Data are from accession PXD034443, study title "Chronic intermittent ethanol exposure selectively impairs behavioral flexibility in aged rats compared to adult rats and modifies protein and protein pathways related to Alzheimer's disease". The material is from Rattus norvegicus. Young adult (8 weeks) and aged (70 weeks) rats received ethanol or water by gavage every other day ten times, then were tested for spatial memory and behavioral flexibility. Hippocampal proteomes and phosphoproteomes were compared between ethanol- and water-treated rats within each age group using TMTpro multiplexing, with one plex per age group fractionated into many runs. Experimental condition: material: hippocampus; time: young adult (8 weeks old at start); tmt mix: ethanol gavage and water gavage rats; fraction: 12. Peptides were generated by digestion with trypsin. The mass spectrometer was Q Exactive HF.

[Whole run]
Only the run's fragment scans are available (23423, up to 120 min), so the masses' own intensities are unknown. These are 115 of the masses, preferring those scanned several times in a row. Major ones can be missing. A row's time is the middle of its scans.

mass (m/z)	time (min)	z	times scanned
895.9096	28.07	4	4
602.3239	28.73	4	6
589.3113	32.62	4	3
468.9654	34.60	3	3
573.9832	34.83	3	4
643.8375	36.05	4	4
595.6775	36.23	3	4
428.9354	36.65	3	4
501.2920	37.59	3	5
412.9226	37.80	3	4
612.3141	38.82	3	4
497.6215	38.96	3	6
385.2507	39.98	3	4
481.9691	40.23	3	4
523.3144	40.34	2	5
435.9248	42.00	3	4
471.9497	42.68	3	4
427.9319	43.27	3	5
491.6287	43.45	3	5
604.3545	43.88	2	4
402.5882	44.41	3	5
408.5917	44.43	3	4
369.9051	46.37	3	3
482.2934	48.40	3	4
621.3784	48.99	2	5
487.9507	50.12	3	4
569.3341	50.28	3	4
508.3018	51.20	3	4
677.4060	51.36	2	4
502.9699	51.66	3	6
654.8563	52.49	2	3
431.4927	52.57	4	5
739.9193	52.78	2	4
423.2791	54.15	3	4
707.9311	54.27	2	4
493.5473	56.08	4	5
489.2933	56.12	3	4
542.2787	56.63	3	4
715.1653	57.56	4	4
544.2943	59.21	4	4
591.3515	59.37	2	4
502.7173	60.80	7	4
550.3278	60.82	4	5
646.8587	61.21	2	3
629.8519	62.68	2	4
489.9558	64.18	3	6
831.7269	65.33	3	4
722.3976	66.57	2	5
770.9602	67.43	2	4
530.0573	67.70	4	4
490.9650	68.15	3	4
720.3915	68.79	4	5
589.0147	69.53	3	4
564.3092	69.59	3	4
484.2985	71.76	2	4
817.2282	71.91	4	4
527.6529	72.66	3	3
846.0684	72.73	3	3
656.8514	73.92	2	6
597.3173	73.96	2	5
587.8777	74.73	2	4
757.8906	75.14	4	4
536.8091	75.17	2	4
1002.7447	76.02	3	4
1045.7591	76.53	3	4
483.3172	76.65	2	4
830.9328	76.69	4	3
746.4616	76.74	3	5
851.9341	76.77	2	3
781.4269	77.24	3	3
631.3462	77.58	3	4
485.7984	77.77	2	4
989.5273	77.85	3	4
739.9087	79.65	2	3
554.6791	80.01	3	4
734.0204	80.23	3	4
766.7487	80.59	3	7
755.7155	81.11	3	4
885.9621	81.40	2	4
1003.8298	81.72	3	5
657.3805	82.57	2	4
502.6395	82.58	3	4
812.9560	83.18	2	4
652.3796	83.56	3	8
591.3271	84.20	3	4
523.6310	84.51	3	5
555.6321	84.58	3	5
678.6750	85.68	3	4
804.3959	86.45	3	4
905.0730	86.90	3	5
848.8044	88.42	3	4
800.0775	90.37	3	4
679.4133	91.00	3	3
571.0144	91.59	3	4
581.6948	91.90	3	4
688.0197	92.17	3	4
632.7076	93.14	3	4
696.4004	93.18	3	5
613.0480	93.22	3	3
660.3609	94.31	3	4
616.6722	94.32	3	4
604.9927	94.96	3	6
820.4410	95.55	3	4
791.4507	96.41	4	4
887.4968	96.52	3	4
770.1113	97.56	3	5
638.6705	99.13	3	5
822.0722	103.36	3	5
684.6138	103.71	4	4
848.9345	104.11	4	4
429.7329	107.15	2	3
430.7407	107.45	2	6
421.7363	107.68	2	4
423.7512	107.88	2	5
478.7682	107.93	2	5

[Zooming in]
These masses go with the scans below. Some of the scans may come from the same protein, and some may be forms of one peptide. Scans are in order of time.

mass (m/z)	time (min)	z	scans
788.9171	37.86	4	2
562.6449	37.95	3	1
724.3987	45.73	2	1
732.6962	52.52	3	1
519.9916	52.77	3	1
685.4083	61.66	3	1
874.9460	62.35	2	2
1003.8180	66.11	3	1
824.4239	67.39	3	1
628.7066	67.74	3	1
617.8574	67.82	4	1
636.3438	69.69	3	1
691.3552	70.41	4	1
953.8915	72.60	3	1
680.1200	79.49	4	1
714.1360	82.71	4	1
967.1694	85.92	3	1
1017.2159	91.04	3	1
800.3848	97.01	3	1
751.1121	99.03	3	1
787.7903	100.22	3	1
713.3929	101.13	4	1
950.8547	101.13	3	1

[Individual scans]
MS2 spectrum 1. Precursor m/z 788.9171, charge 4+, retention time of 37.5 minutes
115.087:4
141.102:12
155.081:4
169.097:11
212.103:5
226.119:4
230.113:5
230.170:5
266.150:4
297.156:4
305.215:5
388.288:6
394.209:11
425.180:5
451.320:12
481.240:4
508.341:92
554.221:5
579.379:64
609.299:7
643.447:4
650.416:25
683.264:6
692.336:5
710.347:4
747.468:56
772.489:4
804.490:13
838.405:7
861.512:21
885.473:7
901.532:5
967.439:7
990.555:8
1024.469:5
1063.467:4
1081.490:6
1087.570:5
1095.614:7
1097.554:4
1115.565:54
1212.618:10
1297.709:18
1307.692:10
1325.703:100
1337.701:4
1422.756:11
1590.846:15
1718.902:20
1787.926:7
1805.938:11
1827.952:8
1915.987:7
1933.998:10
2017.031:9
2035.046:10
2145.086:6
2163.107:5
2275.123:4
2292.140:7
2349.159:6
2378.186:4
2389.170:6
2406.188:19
Candidate sequences:
* TEGHEEK(+304.21)PLPPAQSQTQEGGPAAGK(+304.21), 0.99
Assignments: 1325.70 b9+; 508.34 y2+; 579.38 y3+; 747.47 y5+; 1115.57 b7+; 650.42 y4+; 861.51 y7+; 1718.90 b13+; 2406.19 b20+; 1297.71 a9+; 1590.85 b12+; 804.49 y6+; 451.32 y1+; 141.10 int. PA-CO; 1422.76 b10+; 169.10 int. PA; 1805.94 b14+; 394.21 int. PPAQ; 1212.62 b8+; 2035.05 b16+; 1307.69 b9-H2O+; 1934.00 b15+; 2017.03 b16-H2O+; 1827.95 y16+; 990.56 y8+; 1915.99 b15-H2O+; 2292.14 b18+; 1787.93 b14-H2O+; 609.30 int. PPAQSQ; 2349.16 b19+; 683.26 b6+; 2389.17 b20-NH3+; 2145.09 b17-H2O+; 554.22 b5+; 2163.11 b17+; 305.22 tag ion; 1087.57 a7+; 425.18 b4+; 212.10 int. GGP; 230.11 int. QT; 2378.19 a20+; 297.16 int. PAQ; 266.15 int. PPA; 155.08 int. GP; 226.12 int. GPA; 772.49 int. EK(+304.21)PL; 1097.55 b7-H2O+; 481.24 int. PPAQS; 2275.12 b18-NH3+; 643.45 int. K(+304.21)PL

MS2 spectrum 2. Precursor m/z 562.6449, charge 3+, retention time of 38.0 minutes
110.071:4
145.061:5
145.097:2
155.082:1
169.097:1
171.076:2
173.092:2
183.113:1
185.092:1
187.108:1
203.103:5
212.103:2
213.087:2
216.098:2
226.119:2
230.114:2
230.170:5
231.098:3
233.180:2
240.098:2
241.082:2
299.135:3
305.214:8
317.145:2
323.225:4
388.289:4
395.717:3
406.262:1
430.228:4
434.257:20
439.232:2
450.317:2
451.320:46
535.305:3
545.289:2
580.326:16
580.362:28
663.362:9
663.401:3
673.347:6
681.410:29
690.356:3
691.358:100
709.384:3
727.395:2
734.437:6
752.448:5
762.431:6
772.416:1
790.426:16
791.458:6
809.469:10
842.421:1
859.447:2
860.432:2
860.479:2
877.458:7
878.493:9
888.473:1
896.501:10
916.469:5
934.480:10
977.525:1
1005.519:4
Candidate sequences:
* (+304.21)-EEQVSGATEK(+304.21), 0.99
Assignments: 691.36 b3+; 451.32 y1+; 681.41 y3+; 580.36 y2+; 434.26 b1+; 790.43 b4+; 934.48 b6+; 809.47 y5+; 896.50 y6+; 663.36 a3+; 878.49 y6-H2O+; 305.21 tag ion; 877.46 b5+; 762.43 a4+; 673.35 b3-H2O+; 791.46 y5-H2O+; 734.44 y4-H2O+; 203.10 int. TE-CO; 916.47 b6-H2O+; 752.45 y4+; 145.06 int. SG; 1005.52 b7+; 231.10 int. TE; 535.31 a2+; 663.40 y3-H2O+; 216.10 int. SGA; 173.09 int. AT; 212.10 int. GAT-H2O; 213.09 int. TE-H2O; 230.11 int. GAT; 545.29 b2-H2O+; 317.15 int. SGAT; 859.45 b5-H2O+; 145.10 int. AT-CO; 860.43 b5-NH3+; 169.10 int. VS-H2O; 406.26 a1+; 155.08 int. AT-H2O; 772.42 b4-H2O+; 977.53 a7+; 187.11 int. VS

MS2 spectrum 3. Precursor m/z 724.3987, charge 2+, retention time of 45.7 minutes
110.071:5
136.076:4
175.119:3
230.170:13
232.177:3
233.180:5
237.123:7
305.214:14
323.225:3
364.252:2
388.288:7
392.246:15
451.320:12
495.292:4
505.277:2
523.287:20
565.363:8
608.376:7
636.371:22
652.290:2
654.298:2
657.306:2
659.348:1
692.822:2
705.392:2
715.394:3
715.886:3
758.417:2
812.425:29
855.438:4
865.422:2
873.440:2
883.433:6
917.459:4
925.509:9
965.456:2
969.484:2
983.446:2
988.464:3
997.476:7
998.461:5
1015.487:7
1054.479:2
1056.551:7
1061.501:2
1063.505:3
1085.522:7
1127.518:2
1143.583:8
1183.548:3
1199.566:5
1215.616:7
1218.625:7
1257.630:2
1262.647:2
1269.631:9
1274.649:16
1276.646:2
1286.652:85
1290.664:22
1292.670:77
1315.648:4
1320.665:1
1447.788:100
Candidate sequences:
* (+304.21)-SMISC(+57.02)NK(+304.21), 0.99
Assignments: 1447.79 precursor+; 812.43 y4+; 636.37 b3+; 523.29 b2+; 392.25 b1+; 305.21 tag ion; 451.32 y1+; 925.51 y5+; 565.36 y2+; 1056.55 y6+; 997.48 b6+; 608.38 a3+; 883.43 b5+; 495.29 a2+; 855.44 a5+; 715.89 precursor-NH3++; 715.39 precursor-H2O++; 505.28 b2-H2O+; 865.42 b5-H2O+; 969.48 a6+; 705.39 b4-H2O+; 364.25 a1+

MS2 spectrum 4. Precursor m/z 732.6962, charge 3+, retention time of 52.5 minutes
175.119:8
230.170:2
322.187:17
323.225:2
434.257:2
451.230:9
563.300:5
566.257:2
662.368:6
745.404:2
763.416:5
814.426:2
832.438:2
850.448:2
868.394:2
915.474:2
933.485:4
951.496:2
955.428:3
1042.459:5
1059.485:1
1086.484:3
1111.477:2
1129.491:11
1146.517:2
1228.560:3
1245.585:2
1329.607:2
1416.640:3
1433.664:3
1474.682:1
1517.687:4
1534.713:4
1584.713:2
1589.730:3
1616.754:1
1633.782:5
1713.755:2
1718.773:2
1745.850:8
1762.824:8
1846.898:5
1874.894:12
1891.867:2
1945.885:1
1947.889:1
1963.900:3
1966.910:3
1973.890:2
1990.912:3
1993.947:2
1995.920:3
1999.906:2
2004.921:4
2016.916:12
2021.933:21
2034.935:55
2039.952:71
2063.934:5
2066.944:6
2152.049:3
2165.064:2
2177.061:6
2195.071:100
Candidate sequences:
* (+304.21)-EEVTSTVSSSYRN(+0.98)EFR, 0.99
Assignments: 322.19 y2+; 1874.89 b14+; 1129.49 y9-NH3+; 451.23 y3+; 175.12 y1+; 1745.85 b13+; 1762.82 y15+; 662.37 b3+; 1633.78 y14+; 1846.90 a14+; 563.30 b2+; 763.42 b4+; 1042.46 y8-NH3+; 933.49 b6-H2O+; 2004.92 b15-NH3+; 1517.69 y13-NH3+; 1534.71 y13+; 1228.56 y10-NH3+; 1416.64 y12-NH3+; 955.43 y7-NH3+; 1433.66 y12+; 566.26 y4+; 832.44 b5-H2O+; 1146.52 y9+; 951.50 b6+; 1329.61 y11-NH3+; 434.26 b1+; 850.45 b5+; 745.40 b4-H2O+; 868.39 y6-NH3+; 1245.59 y10+; 1059.49 y8+; 1616.75 y14-NH3+

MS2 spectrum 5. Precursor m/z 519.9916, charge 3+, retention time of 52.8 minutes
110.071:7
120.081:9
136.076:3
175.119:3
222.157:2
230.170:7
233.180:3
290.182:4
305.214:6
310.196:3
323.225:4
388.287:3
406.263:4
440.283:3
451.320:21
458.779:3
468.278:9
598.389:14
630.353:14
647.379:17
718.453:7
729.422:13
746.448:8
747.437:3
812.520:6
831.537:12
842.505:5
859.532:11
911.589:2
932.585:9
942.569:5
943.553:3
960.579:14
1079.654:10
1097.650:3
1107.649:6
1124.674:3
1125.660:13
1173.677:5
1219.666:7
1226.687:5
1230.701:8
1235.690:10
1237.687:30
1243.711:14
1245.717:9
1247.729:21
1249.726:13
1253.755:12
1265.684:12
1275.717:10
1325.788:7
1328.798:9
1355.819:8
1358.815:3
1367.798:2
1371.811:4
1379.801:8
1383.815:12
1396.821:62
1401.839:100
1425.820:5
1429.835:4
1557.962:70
Candidate sequences:
* (+304.21)-RGEVLTFK(+304.21), 0.99
Assignments: 1557.96 precursor+; 451.32 y1+; 647.38 b3+; 960.58 b6+; 630.35 b3-NH3+; 598.39 y2+; 729.42 b4-NH3+; 831.54 a5+; 859.53 b5+; 1079.65 a7+; 932.59 a6+; 120.08 imm. F; 746.45 b4+; 718.45 a4+; 305.21 tag ion; 1107.65 b7+; 812.52 y4+; 942.57 b6-H2O+; 842.51 b5-NH3+; 1097.65 y7+; 943.55 b6-NH3+; 911.59 y5+

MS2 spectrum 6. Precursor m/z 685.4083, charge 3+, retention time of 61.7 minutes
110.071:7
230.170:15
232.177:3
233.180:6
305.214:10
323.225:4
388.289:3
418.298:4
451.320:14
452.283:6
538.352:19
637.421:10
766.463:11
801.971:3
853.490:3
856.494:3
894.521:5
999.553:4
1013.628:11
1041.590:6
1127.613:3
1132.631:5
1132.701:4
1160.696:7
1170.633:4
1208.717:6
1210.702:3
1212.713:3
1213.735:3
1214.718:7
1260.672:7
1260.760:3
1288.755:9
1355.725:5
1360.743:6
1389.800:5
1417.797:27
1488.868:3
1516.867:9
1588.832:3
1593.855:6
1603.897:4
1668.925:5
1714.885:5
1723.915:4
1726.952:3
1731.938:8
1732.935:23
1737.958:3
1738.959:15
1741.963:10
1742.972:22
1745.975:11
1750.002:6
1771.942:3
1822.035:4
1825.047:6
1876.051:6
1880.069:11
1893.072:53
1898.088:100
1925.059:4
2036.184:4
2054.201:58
Candidate sequences:
* (+304.21)-FK(+304.21)EFQEVSK(+304.21), 0.99
Assignments: 2054.20 precursor+; 1417.80 b6+; 538.35 y2+; 451.32 y1+; 766.46 y4+; 1013.63 b3+; 637.42 y3+; 305.21 tag ion; 1288.76 b5+; 1516.87 b7+; 1160.70 b4+; 452.28 b1+; 1041.59 y6+; 1389.80 a6+; 894.52 y5+; 1603.90 b8+; 1132.70 a4+; 1170.63 y7+; 1488.87 a7+; 1260.76 a5+; 801.97 y8++

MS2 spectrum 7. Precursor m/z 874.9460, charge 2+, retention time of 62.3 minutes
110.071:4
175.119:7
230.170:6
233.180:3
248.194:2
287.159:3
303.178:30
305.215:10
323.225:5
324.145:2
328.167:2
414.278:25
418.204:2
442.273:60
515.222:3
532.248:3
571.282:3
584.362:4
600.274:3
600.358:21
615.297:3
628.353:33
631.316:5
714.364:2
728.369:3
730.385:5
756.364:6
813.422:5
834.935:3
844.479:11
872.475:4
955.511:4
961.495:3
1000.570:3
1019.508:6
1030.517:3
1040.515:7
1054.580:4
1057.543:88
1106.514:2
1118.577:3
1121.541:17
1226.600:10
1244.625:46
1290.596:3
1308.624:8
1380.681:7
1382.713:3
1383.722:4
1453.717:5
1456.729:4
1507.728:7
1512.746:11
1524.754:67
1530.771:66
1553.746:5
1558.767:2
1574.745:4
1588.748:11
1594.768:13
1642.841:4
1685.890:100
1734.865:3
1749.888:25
Candidate sequences:
* (+304.21)-HWPFM(+15.99)VVNDAGR, 0.99
Assignments: 1057.54 y10-CH4SO+; 442.27 b1+; 628.35 b2+; 303.18 y3+; 414.28 a1+; 600.36 a2+; 1121.54 y10+; 844.48 a4+; 305.22 tag ion; 175.12 y1+; 1019.51 b5+; 730.39 y7+; 813.42 y8-CH4SO+; 631.32 y6+; 110.07 imm. H; 955.51 b5-CH4SO+; 872.48 b4+; 1383.72 b9-CH4SO+ isotope; 1054.58 b6-CH4SO+; 1290.60 y11-NH3+; 1382.71 b9-CH4SO+; 532.25 y5+; 1118.58 b6+; 515.22 y5-NH3+; 418.20 y4+

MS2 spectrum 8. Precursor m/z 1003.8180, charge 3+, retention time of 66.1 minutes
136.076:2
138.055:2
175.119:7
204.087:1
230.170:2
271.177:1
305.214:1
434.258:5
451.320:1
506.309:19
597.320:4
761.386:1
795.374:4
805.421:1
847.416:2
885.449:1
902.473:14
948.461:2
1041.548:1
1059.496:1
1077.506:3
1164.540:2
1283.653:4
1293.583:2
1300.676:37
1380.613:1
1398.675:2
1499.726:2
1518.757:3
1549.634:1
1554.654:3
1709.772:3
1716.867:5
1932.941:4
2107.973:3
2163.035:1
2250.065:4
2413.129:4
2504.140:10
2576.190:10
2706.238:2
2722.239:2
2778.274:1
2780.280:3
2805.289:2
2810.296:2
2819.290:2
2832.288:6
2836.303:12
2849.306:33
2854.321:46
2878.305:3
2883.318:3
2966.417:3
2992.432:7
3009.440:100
Candidate sequences:
* (+304.21)-EYYSTESESLTN(+0.98)GGQRPPSDAFLR, 0.99
Assignments: 3009.44 precursor+; 1300.68 y12+; 506.31 y4+; 902.47 y8+; 2504.14 b20+; 2576.19 y23+; 175.12 y1+; 434.26 b1+; 1716.87 y16+; 1283.65 y12-NH3+; 1932.94 y18+; 2250.07 y21+; 597.32 b2+; 2413.13 y22+; 2107.97 b16+; 1709.77 b12+; 1077.51 b6+; 948.46 b5+; 2722.24 b22+; 1293.58 b8+; 847.42 b4+; 1398.68 y13-NH3+; 1499.73 y14-NH3+; 136.08 imm. Y; 1164.54 b7+; 1380.61 b9+; 2163.04 y20+; 305.21 tag ion; 885.45 y8-NH3+; 805.42 y7+; 1059.50 b6-H2O+; 271.18 y2-NH3+; 1041.55 y9-NH3+

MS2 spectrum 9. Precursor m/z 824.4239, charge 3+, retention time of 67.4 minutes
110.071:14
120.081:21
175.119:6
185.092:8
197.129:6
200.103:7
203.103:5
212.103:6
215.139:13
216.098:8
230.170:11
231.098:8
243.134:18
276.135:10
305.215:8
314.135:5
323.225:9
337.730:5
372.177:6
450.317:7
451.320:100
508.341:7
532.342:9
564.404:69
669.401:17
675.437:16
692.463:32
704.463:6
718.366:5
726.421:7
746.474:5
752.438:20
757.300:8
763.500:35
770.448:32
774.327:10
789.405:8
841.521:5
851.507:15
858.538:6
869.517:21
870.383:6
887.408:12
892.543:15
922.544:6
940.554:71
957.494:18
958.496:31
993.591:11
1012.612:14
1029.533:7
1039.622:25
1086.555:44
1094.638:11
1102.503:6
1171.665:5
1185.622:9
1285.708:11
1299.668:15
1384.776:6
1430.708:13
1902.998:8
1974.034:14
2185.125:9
Candidate sequences:
* LEESSNNLSQFQTTEAQLK(+304.21), 0.99
Assignments: 451.32 y1+; 564.40 y2+; 763.50 y4+; 692.46 y3+; 120.08 imm. F; 243.13 b2+; 675.44 y3-NH3+; 892.54 y5+; 215.14 a2+; 887.41 b8+; 993.59 y6+; 1094.64 y7+; 276.14 int. QF; 774.33 b7+; 185.09 int. TT-H2O; 216.10 int. SQ; 757.30 b7-NH3+; 305.22 tag ion; 231.10 int. TE; 200.10 int. AQ; 1102.50 b10+; 870.38 b8-NH3+; 372.18 b3+; 203.10 int. TT; 746.47 y4-NH3+

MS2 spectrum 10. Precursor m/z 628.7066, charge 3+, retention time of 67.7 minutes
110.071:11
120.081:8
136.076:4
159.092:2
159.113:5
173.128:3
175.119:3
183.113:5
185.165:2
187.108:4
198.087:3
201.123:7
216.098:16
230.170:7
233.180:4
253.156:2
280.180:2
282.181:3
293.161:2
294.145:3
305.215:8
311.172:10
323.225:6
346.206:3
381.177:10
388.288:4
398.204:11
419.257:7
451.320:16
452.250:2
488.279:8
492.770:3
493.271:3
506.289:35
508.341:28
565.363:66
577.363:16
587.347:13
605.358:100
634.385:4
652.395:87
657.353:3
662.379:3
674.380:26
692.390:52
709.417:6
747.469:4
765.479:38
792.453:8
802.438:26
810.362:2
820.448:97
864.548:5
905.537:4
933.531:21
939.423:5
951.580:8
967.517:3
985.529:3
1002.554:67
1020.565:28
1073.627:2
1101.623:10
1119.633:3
Candidate sequences:
* (+304.21)-NSVSQISVLSGGK(+304.21), 0.99
Assignments: 605.36 b3+; 820.45 b5+; 652.40 y4+; 1002.55 b7-H2O+; 565.36 y3+; 692.39 b4+; 765.48 y5+; 506.29 b2+; 1020.57 b7+; 508.34 y2+; 802.44 b5-H2O+; 674.38 b4-H2O+; 933.53 b6+; 577.36 a3+; 451.32 y1+; 216.10 int. SQ; 587.35 b3-H2O+; 1101.62 b8-H2O+; 488.28 b2-H2O+; 792.45 a5+; 305.22 tag ion; 951.58 y7+; 419.26 b1+; 201.12 int. IS; 864.55 y6+; 159.11 int. SV-CO; 183.11 int. IS-H2O; 634.39 y4-H2O+; 747.47 y5-H2O+; 187.11 int. SV; 905.54 a6+; 1119.63 b8+; 173.13 int. IS-CO; 198.09 int. SQ-H2O

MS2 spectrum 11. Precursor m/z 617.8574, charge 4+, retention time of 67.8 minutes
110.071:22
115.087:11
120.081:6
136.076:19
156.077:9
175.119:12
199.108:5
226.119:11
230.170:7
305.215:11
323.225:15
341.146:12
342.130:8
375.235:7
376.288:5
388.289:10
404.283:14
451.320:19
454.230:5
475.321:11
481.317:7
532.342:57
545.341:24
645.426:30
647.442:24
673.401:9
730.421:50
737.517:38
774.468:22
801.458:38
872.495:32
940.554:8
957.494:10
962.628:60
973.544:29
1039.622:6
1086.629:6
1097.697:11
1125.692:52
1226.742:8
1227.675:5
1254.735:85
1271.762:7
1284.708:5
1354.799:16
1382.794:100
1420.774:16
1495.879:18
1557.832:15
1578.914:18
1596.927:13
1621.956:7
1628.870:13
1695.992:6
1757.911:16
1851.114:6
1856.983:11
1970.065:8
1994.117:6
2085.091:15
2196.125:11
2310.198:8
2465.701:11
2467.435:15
Candidate sequences:
* (+304.21)-K(+304.21)PQYEQLTAAGQGILSR, 0.99
Assignments: 1382.79 b6+; 1254.74 b5+; 962.63 b3+; 1125.69 b4+; 730.42 y7+; 737.52 b1+; 801.46 y8+; 872.50 y9+; 973.54 y10+; 545.34 y5+; 136.08 imm. Y; 1495.88 b7+; 1578.91 b8-H2O+; 1354.80 a6+; 1596.93 b8+; 175.12 y1+; 305.22 tag ion; 1097.70 a4+; 226.12 int. PQ; 673.40 y6+; 1226.74 a5+; 375.24 y3+; 1086.63 y11+

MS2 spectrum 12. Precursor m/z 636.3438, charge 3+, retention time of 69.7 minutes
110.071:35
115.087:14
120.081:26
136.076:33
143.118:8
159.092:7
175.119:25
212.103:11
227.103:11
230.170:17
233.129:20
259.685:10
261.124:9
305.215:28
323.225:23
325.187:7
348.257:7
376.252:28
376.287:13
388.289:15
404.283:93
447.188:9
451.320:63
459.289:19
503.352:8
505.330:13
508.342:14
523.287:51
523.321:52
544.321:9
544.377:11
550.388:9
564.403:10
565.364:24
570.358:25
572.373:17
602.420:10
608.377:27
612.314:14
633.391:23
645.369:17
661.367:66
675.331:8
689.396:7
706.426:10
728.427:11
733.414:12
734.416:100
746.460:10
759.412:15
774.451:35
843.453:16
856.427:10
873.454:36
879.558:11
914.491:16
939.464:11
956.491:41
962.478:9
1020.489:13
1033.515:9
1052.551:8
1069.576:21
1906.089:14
Candidate sequences:
* (+304.21)-VPC(+57.02)ILM(+15.99)NNTQQLR, 0.99
Assignments: 404.28 b1+; 661.37 b3+; 956.49 y8-CH4SO+; 873.45 y7+; 774.45 b4+; 305.22 tag ion; 175.12 y1+; 1069.58 y9-CH4SO+; 645.37 y5+; 759.41 y6+; 1020.49 y8+; 376.29 a1+; 856.43 y7-NH3+; 746.46 a4+; 544.32 y4+

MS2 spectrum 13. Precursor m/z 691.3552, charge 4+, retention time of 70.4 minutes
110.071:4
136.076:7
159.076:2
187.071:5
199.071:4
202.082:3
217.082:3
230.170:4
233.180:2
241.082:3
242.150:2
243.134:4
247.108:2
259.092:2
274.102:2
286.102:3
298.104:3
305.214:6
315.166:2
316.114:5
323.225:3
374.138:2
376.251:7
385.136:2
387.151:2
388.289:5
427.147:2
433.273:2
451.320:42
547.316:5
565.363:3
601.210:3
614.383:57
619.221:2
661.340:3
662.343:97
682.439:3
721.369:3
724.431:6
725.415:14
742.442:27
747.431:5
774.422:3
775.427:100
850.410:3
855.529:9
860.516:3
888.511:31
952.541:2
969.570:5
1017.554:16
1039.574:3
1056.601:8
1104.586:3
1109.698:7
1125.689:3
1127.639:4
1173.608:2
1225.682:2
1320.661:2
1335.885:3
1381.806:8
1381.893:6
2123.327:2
Candidate sequences:
* (+304.21)-AGNDLIESSEGEEASNLQYK(+304.21), 0.99
Assignments: 775.43 b5+; 662.34 b4+; 614.38 y2+; 451.32 y1+; 888.51 b6+; 742.44 y3+; 1017.55 b7+; 725.42 y3-NH3+; 855.53 y4+; 1056.60 y6+; 136.08 imm. Y; 376.25 b1+; 724.43 y3-H2O+; 305.21 tag ion; 187.07 int. EG; 969.57 y5+; 547.32 b3+; 316.11 int. EGE; 747.43 a5+; 199.07 int. ES-H2O; 1127.64 y7+; 243.13 int. IE; 217.08 int. ES; 1104.59 b8+; 298.10 int. EGE-H2O; 202.08 int. SN; 860.52 a6+; 1039.57 y6-NH3+; 241.08 int. EE-H2O; 274.10 int. SEG; 259.09 int. EE; 315.17 int. SNL; 433.27 b2+; 1173.61 b9-H2O+; 387.15 int. GEEA; 159.08 int. AS; 1320.66 b10+; 242.15 int. LQ; 952.54 y5-NH3+

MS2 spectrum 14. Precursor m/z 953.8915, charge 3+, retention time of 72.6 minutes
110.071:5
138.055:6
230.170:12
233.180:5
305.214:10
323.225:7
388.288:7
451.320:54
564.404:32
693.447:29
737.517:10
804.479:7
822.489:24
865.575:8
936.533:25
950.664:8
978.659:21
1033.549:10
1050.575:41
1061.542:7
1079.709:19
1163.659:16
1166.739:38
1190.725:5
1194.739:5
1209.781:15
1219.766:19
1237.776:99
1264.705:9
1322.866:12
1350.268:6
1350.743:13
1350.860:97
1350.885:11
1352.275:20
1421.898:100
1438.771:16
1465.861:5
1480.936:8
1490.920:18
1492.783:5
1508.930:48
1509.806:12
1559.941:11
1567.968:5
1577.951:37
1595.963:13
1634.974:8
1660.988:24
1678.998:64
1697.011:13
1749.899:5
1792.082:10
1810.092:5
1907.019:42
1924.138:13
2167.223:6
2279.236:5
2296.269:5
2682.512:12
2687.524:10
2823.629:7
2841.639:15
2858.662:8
Candidate sequences:
* (+304.21)-K(+304.21)AGITSALASSTLNNEELK(+304.21), 0.99
Assignments: 1421.90 b9+; 1237.78 b7+; 1350.86 b8+; 1679.00 b12-H2O+; 451.32 y1+; 1508.93 b10+; 1050.58 y6+; 1166.74 b6+; 1577.95 b11-H2O+; 564.40 y2+; 693.45 y3+; 936.53 y5+; 822.49 y4+; 978.66 b4+; 1079.71 b5+; 1219.77 b7-H2O+; 1490.92 b10-H2O+; 1438.77 y10+; 1163.66 y7+; 1209.78 a7+; 1697.01 b12+; 1595.96 b11+; 1924.14 b14+; 1322.87 a8+; 1509.81 y11+; 737.52 b1+; 1033.55 y6-NH3+; 305.21 tag ion; 1792.08 b13-H2O+; 1264.71 y8+; 950.66 a4+; 1480.94 a10+; 865.58 b3+; 804.48 y4-H2O+; 2167.22 b16+; 1567.97 a11+; 2279.24 b17-NH3+; 1810.09 b13+; 1492.78 y11-NH3+; 2296.27 b17+

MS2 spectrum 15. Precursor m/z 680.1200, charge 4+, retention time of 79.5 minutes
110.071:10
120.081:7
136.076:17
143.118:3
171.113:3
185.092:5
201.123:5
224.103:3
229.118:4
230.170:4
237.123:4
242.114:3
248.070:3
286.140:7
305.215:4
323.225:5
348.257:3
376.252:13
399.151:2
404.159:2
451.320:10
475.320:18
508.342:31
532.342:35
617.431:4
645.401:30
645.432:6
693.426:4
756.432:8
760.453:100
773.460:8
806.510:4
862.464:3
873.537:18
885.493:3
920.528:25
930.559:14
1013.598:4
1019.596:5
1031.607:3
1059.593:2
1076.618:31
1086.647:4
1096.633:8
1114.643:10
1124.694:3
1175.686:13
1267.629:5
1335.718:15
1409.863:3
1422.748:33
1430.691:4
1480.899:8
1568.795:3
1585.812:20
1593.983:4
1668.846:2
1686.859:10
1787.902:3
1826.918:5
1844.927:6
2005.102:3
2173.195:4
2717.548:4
Candidate sequences:
* (+304.21)-AVGIDLGTTYSC(+57.02)VGVFQHGK(+304.21), 0.99
Assignments: 760.45 b5+; 532.34 b3+; 1422.75 y10+; 1076.62 y7+; 508.34 y2+; 645.40 y3+; 920.53 y5+; 1585.81 y11+; 475.32 b2+; 873.54 b6+; 136.08 imm. Y; 1335.72 y9+; 930.56 b7+; 376.25 b1+; 1175.69 y8+; 1114.64 b9-H2O+; 1686.86 y12+; 110.07 imm. H; 451.32 y1+; 756.43 y4-NH3+; 773.46 y4+; 286.14 int. GID; 120.08 imm. F; 1844.93 y14+; 645.43 b4+; 1826.92 y14-H2O+; 1019.60 y6+; 201.12 int. ID-CO; 617.43 a4+; 1013.60 b8-H2O+; 305.22 tag ion; 229.12 int. ID; 1787.90 y13+; 143.12 int. GI-CO; 1031.61 b8+; 171.11 int. GI; 248.07 int. SC(+57.02); 1568.80 y11-NH3+; 348.26 a1+; 1059.59 y7-NH3+; 404.16 int. SC(+57.02)VG; 1668.85 y12-H2O+

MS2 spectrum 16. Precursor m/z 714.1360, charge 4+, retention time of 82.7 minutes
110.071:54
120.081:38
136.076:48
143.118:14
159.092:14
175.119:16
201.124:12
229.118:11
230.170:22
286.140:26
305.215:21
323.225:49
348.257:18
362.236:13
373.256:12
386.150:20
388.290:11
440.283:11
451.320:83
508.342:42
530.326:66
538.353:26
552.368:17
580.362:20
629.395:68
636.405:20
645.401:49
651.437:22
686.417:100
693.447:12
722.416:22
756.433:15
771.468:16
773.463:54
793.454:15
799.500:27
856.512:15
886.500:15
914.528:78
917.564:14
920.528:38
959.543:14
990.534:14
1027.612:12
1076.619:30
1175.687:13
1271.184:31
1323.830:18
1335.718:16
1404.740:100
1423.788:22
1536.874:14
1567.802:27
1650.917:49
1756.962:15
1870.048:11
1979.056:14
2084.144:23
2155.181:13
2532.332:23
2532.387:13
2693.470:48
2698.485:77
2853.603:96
Relative to scan 15, this peptide measures about 136.06 Da heavier. Shared peaks include that scan's y1+, y2+, y3+, y4+, y5+, y7+, y8+ and y9+.
Candidate sequences:
* (+304.21)-GPAVGIDLGTTYS(-18.01)C(+57.02)VGVFQHGK(+304.21), 0.65
* (+304.21)-GPAVGIDLGT(-18.01)TYSC(+57.02)VGVFQHGK(+304.21), 0.10
* (+304.21)-GPAVGIDLGTT(-18.01)YSC(+57.02)VGVFQHGK(+304.21), 0.10
Positional isomers that this scan does not fully resolve.
Assignments, assuming the first: 1404.74 y10+; 686.42 b5+; 451.32 y1+; 914.53 b7+; 629.40 b4+; 530.33 b3+; 773.46 y4+; 110.07 imm. H; 645.40 y3+; 136.08 imm. Y; 508.34 y2+; 120.08 imm. F; 920.53 y5+; 1076.62 y7+; 1567.80 y11+; 799.50 b6+; 286.14 int. GID; 305.22 tag ion; 386.15 int. S(-18.01)C(+57.02)VG; 1335.72 y9+; 756.43 y4-NH3+; 362.24 b1+; 1175.69 y8+; 1027.61 b8+; 201.12 int. ID-CO; 229.12 int. ID

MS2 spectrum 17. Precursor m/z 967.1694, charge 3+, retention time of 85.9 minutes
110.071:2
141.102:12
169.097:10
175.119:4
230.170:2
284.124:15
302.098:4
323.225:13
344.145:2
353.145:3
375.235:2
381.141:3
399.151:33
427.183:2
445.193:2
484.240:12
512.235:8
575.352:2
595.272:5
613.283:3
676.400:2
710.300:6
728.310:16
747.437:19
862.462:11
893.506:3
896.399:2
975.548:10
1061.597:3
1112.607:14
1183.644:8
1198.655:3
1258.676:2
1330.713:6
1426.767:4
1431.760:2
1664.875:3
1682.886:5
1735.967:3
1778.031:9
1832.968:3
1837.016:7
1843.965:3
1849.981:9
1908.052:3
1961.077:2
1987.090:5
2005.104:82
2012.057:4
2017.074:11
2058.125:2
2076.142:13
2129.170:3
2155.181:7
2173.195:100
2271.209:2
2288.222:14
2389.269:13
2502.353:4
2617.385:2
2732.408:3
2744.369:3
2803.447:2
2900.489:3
Candidate sequences: no peptide assigned

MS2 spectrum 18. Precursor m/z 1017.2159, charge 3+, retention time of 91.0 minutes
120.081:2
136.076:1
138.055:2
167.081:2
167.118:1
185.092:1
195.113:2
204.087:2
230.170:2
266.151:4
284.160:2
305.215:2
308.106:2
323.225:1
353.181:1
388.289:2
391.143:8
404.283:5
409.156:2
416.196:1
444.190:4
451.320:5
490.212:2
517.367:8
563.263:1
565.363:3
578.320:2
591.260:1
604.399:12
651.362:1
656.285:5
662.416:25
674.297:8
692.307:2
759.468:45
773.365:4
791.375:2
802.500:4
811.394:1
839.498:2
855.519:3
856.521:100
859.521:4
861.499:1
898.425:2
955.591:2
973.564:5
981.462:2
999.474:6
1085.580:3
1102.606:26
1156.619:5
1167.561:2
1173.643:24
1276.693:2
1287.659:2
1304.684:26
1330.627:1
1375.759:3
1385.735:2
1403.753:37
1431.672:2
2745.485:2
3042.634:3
Candidate sequences:
* (+304.21)-VISPTGNEAMVPSVC(+57.02)FTVPPPNK(+304.21), 0.99
Assignments: 856.52 y5+; 759.47 y4+; 1403.75 b11+; 1304.68 b10+; 1102.61 b8+; 662.42 y3+; 1173.64 b9+; 604.40 b3+; 517.37 b2+; 391.14 int. C(+57.02)FT-H2O; 451.32 y1+; 404.28 b1+; 1156.62 b9-NH3+; 973.56 b7+; 802.50 b5+; 859.52 b6+; 444.19 int. PSVC(+57.02); 266.15 int. VPS-H2O; 1375.76 a11+; 565.36 y2+; 1085.58 b8-NH3+; 305.22 tag ion; 1276.69 a10+; 1385.74 b11-H2O+; 1287.66 b10-NH3+; 839.50 y5-NH3+; 195.11 int. PP; 692.31 int. PSVC(+57.02)FT; 167.08 int. SP-H2O; 120.08 imm. F; 955.59 y6+; 284.16 int. VPS; 409.16 int. C(+57.02)FT; 308.11 int. C(+57.02)F; 185.09 int. SP; 591.26 int. PSVC(+57.02)F; 167.12 int. PP-CO

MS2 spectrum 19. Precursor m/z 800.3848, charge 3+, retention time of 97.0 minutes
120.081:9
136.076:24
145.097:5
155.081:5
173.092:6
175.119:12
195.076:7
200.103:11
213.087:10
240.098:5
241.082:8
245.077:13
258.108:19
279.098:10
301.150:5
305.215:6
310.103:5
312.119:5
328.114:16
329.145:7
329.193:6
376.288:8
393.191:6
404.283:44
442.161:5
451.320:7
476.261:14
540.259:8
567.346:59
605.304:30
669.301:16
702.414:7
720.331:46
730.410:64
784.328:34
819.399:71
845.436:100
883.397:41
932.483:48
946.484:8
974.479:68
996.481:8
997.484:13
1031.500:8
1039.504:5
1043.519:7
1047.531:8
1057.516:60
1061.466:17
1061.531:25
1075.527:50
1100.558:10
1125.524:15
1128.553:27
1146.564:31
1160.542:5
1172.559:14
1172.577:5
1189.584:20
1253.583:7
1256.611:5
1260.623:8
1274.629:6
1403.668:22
Candidate sequences:
* (+304.21)-VYYDETAQEIVDEFAM(+15.99)R, 0.99
Assignments: 845.44 b4+; 819.40 y7-CH4SO+; 974.48 b5+; 730.41 b3+; 1057.52 b6-H2O+; 567.35 b2+; 1075.53 b6+; 932.48 y8-CH4SO+; 720.33 y6-CH4SO+; 404.28 b1+; 883.40 y7+; 784.33 y6+; 1146.56 b7+; 605.30 y5-CH4SO+; 1128.55 b7-H2O+; 1061.53 y9-CH4SO+; 136.08 imm. Y; 1403.67 b9+; 1189.58 y10-CH4SO+; 258.11 int. QE; 669.30 y5+; 1125.52 y9+; 476.26 y4-CH4SO+; 245.08 int. DE; 175.12 y1+; 200.10 int. AQ; 279.10 int. YD; 120.08 imm. F; 1260.62 y11-CH4SO+; 540.26 y4+; 946.48 a5+; 1047.53 a6+; 376.29 a1+; 996.48 y8+; 702.41 a3+; 1253.58 y10+; 329.15 int. AQE; 305.22 tag ion; 393.19 y3+; 173.09 int. TA; 1274.63 b8+; 329.19 y3-CH4SO+; 145.10 int. TA-CO; 240.10 int. QE-H2O; 1256.61 b8-H2O+; 442.16 int. YYD; 301.15 int. TAQ; 155.08 int. TA-H2O

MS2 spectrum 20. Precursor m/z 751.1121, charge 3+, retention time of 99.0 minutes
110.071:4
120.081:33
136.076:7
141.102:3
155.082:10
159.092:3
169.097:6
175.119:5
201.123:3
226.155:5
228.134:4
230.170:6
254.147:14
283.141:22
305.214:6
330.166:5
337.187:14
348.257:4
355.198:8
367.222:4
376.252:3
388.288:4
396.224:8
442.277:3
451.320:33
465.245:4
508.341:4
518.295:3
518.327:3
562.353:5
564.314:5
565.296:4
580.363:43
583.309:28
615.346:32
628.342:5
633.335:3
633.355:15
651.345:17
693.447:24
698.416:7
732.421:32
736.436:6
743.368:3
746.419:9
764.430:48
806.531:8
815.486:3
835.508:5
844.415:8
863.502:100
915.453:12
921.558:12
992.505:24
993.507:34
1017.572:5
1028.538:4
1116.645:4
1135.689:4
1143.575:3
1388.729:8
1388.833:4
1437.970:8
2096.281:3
Candidate sequences:
* (+304.21)-C(+57.02)VSLVPGVTLDLIEK(+304.21), 0.99
Assignments: 863.50 b5+; 764.43 b4+; 580.36 y2+; 451.32 y1+; 583.31 int. PGVTLD; 693.45 y3+; 651.35 b3+; 921.56 y5+; 155.08 int. PG; 746.42 b4-H2O+; 806.53 y4+; 355.20 int. PGVT; 305.21 tag ion; 736.44 a4+; 564.31 b2+; 835.51 y13-H2O++; 562.35 y2-H2O+; 1017.57 b7+; 330.17 int. TLD; 1388.83 y10+; 465.25 b1+; 1116.65 b8+; 1135.69 y7+; 633.34 b3-H2O+; 201.12 int. SL

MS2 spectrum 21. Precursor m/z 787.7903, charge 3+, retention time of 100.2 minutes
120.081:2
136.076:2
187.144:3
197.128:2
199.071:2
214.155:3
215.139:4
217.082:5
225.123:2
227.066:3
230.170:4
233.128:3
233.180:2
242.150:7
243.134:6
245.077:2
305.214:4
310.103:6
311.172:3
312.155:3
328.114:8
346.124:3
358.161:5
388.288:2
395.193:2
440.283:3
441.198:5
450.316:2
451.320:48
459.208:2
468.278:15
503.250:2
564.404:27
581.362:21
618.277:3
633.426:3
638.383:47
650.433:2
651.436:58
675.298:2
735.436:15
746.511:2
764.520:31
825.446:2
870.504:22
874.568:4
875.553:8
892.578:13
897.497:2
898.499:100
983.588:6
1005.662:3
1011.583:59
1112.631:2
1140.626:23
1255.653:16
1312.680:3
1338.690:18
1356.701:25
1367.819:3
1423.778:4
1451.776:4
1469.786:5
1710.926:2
Candidate sequences:
* (+304.21)-YLGPYLEDTLQLSLK(+304.21), 0.99
Assignments: 898.50 b5+; 1011.58 b6+; 651.44 y3+; 451.32 y1+; 638.38 b3+; 764.52 y4+; 564.40 y2+; 1356.70 b9+; 1140.63 b7+; 870.50 a5+; 581.36 b2+; 1338.69 b9-H2O+; 1255.65 b8+; 468.28 b1+; 735.44 b4+; 892.58 y5+; 328.11 int. EDT-H2O; 875.55 y5-NH3+; 242.15 int. LQ; 243.13 int. LE; 983.59 a6+; 1469.79 b10+; 217.08 int. DT; 358.16 int. LED; 305.21 tag ion; 874.57 y5-H2O+; 1451.78 b10-H2O+; 215.14 int. TL; 187.14 int. TL-CO; 440.28 a1+; 346.12 int. EDT; 227.07 int. ED-H2O; 214.16 int. LQ-CO; 1005.66 y6+; 633.43 y3-H2O+; 618.28 int. PYLED; 197.13 int. TL-H2O; 1710.93 b12+; 746.51 y4-H2O+; 136.08 imm. Y; 225.12 int. LE-H2O; 245.08 int. ED; 503.25 int. PYLE; 459.21 int. LEDT; 1112.63 a7+; 199.07 int. DT-H2O

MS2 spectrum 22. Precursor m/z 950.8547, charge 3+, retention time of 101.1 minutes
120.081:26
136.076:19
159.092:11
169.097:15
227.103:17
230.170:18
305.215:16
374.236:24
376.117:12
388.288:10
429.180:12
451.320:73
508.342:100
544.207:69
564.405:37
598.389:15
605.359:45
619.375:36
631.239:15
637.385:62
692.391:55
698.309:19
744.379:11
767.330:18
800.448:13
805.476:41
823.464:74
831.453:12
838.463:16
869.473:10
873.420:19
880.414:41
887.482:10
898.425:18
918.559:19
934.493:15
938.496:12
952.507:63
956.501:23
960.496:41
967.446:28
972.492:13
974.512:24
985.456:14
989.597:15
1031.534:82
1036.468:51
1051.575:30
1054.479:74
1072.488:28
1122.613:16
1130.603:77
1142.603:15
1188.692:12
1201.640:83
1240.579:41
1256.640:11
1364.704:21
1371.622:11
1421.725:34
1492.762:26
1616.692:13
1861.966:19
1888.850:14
Candidate sequences:
* (+304.21)-SINPDEAVAYGAAVQAAILSGD(-18.01)K(+304.21), 0.85
Assignments: 1201.64 b9+; 1031.53 b7+; 1130.60 b8+; 451.32 y1+; 692.39 y4+; 605.36 y3+; 805.48 y5+; 960.50 b6+; 619.38 b3+; 1421.73 b11+; 1492.76 b12+; 1364.70 b10+; 918.56 y6+; 1861.97 b16+; 136.08 imm. Y; 305.22 tag ion; 989.60 y7+; 831.45 b5+; 1188.69 y9+

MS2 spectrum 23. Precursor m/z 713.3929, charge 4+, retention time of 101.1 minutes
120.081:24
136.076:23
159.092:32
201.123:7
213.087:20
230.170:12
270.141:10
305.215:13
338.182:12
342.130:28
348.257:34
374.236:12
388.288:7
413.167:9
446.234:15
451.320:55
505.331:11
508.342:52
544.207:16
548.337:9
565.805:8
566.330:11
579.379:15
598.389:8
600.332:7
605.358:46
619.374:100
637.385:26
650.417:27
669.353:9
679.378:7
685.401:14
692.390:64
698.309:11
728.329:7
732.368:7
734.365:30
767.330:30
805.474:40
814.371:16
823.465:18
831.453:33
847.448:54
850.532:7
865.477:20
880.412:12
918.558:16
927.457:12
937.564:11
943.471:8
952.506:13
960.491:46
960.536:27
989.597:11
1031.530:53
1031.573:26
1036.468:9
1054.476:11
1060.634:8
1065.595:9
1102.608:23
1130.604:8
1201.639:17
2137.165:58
Same neutral mass as scan 22, in a different charge state and at about the same time. Shared peaks include scan 22's b8+, b9+, y1+, y3+, y4+, y5+, y6+ and y7+.
Candidate sequences:
* (+304.21)-SINPDEAVAYGAAVQAAILSGD(-18.01)K(+304.21), 0.90
Assignments: 619.37 b3+; 692.39 y4+; 451.32 y1+; 1031.53 b7+; 960.49 b6+; 605.36 y3+; 805.47 y5+; 831.45 b5+; 342.13 int. PDE; 1102.61 a8+; 136.08 imm. Y; 213.09 int. PD; 1201.64 b9+; 918.56 y6+; 305.22 tag ion; 338.18 y4-NH3++; 989.60 y7+; 505.33 b2+; 548.34 y2+; 413.17 int. PDEA; 943.47 b6-NH3+; 1060.63 y8+; 1130.60 b8+; 201.12 int. LS

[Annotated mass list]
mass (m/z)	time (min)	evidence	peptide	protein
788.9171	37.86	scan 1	TEGHEEK(+304.21)PLPPAQSQTQEGGPAAGK(+304.21)	Map6
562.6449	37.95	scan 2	(+304.21)-EEQVSGATEK(+304.21)	Dst
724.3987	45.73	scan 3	(+304.21)-SMISC(+57.02)NK(+304.21)	Bltp3b
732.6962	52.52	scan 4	(+304.21)-EEVTSTVSSSYRN(+0.98)EFR	Map6
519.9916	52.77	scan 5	(+304.21)-RGEVLTFK(+304.21)	Bltp3b
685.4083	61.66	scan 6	(+304.21)-FK(+304.21)EFQEVSK(+304.21)	Dst
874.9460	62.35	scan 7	(+304.21)-HWPFM(+15.99)VVNDAGR	Hspa8
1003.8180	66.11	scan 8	(+304.21)-EYYSTESESLTN(+0.98)GGQRPPSDAFLR	Bltp3b
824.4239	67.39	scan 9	LEESSNNLSQFQTTEAQLK(+304.21)	Dst
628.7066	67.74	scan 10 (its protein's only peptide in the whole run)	(+304.21)-NSVSQISVLSGGK(+304.21)	Arpc1b (rests on one peptide)
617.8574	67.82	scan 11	(+304.21)-K(+304.21)PQYEQLTAAGQGILSR	Dst
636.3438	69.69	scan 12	(+304.21)-VPC(+57.02)ILM(+15.99)NNTQQLR	Unc13a
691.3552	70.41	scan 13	(+304.21)-AGNDLIESSEGEEASNLQYK(+304.21)	Dst
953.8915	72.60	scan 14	(+304.21)-K(+304.21)AGITSALASSTLNNEELK(+304.21)	Unc13a
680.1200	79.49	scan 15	(+304.21)-AVGIDLGTTYSC(+57.02)VGVFQHGK(+304.21)	Hspa8
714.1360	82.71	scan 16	(+304.21)-GPAVGIDLGTTYS(-18.01)C(+57.02)VGVFQHGK(+304.21) (site uncertain)	Hspa8
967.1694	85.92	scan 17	no label	-
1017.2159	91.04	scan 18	(+304.21)-VISPTGNEAMVPSVC(+57.02)FTVPPPNK(+304.21)	Dst
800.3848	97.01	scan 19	(+304.21)-VYYDETAQEIVDEFAM(+15.99)R	Unc13a
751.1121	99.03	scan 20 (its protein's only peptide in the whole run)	(+304.21)-C(+57.02)VSLVPGVTLDLIEK(+304.21)	Rptor (rests on one peptide)
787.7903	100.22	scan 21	(+304.21)-YLGPYLEDTLQLSLK(+304.21)	Ranbp6
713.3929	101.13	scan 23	(+304.21)-SINPDEAVAYGAAVQAAILSGD(-18.01)K(+304.21)	Hspa8
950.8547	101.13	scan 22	(+304.21)-SINPDEAVAYGAAVQAAILSGD(-18.01)K(+304.21)	Hspa8

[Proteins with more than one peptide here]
- Scans 1 and 4: 2 peptides of Microtubule-associated protein 6 (Map6, Q63560). These scans cover residues 248-272 and 466-481 of its 952 residues.
- Scans 2, 6, 9, 11, 13 and 18: 6 peptides of Dystonin (Dst, A0A8I5ZQD4). These scans cover residues 1101-1123, 4713-4731, 4772-4788, 5157-5165, 5366-5375 and 6533-6552 of its 7701 residues.
- Scans 3, 5 and 8: 3 peptides of Similar to CG31653-PA, isoform CRA_a (Bltp3b, A6IFS5). These scans cover residues 174-181, 482-488 and 771-794 of its 1467 residues.
- Scans 7, 15, 16, 22 and 23: 4 peptides of Heat shock cognate 71 kDa protein (Hspa8, P63018). These scans cover residues 4-25, 89-100 and 362-384 of its 646 residues.
- Scans 12, 14 and 19: 3 peptides of Protein unc-13 homolog A (Unc13a, Q62768). These scans cover residues 528-546, 865-881 and 1264-1276 of its 1735 residues.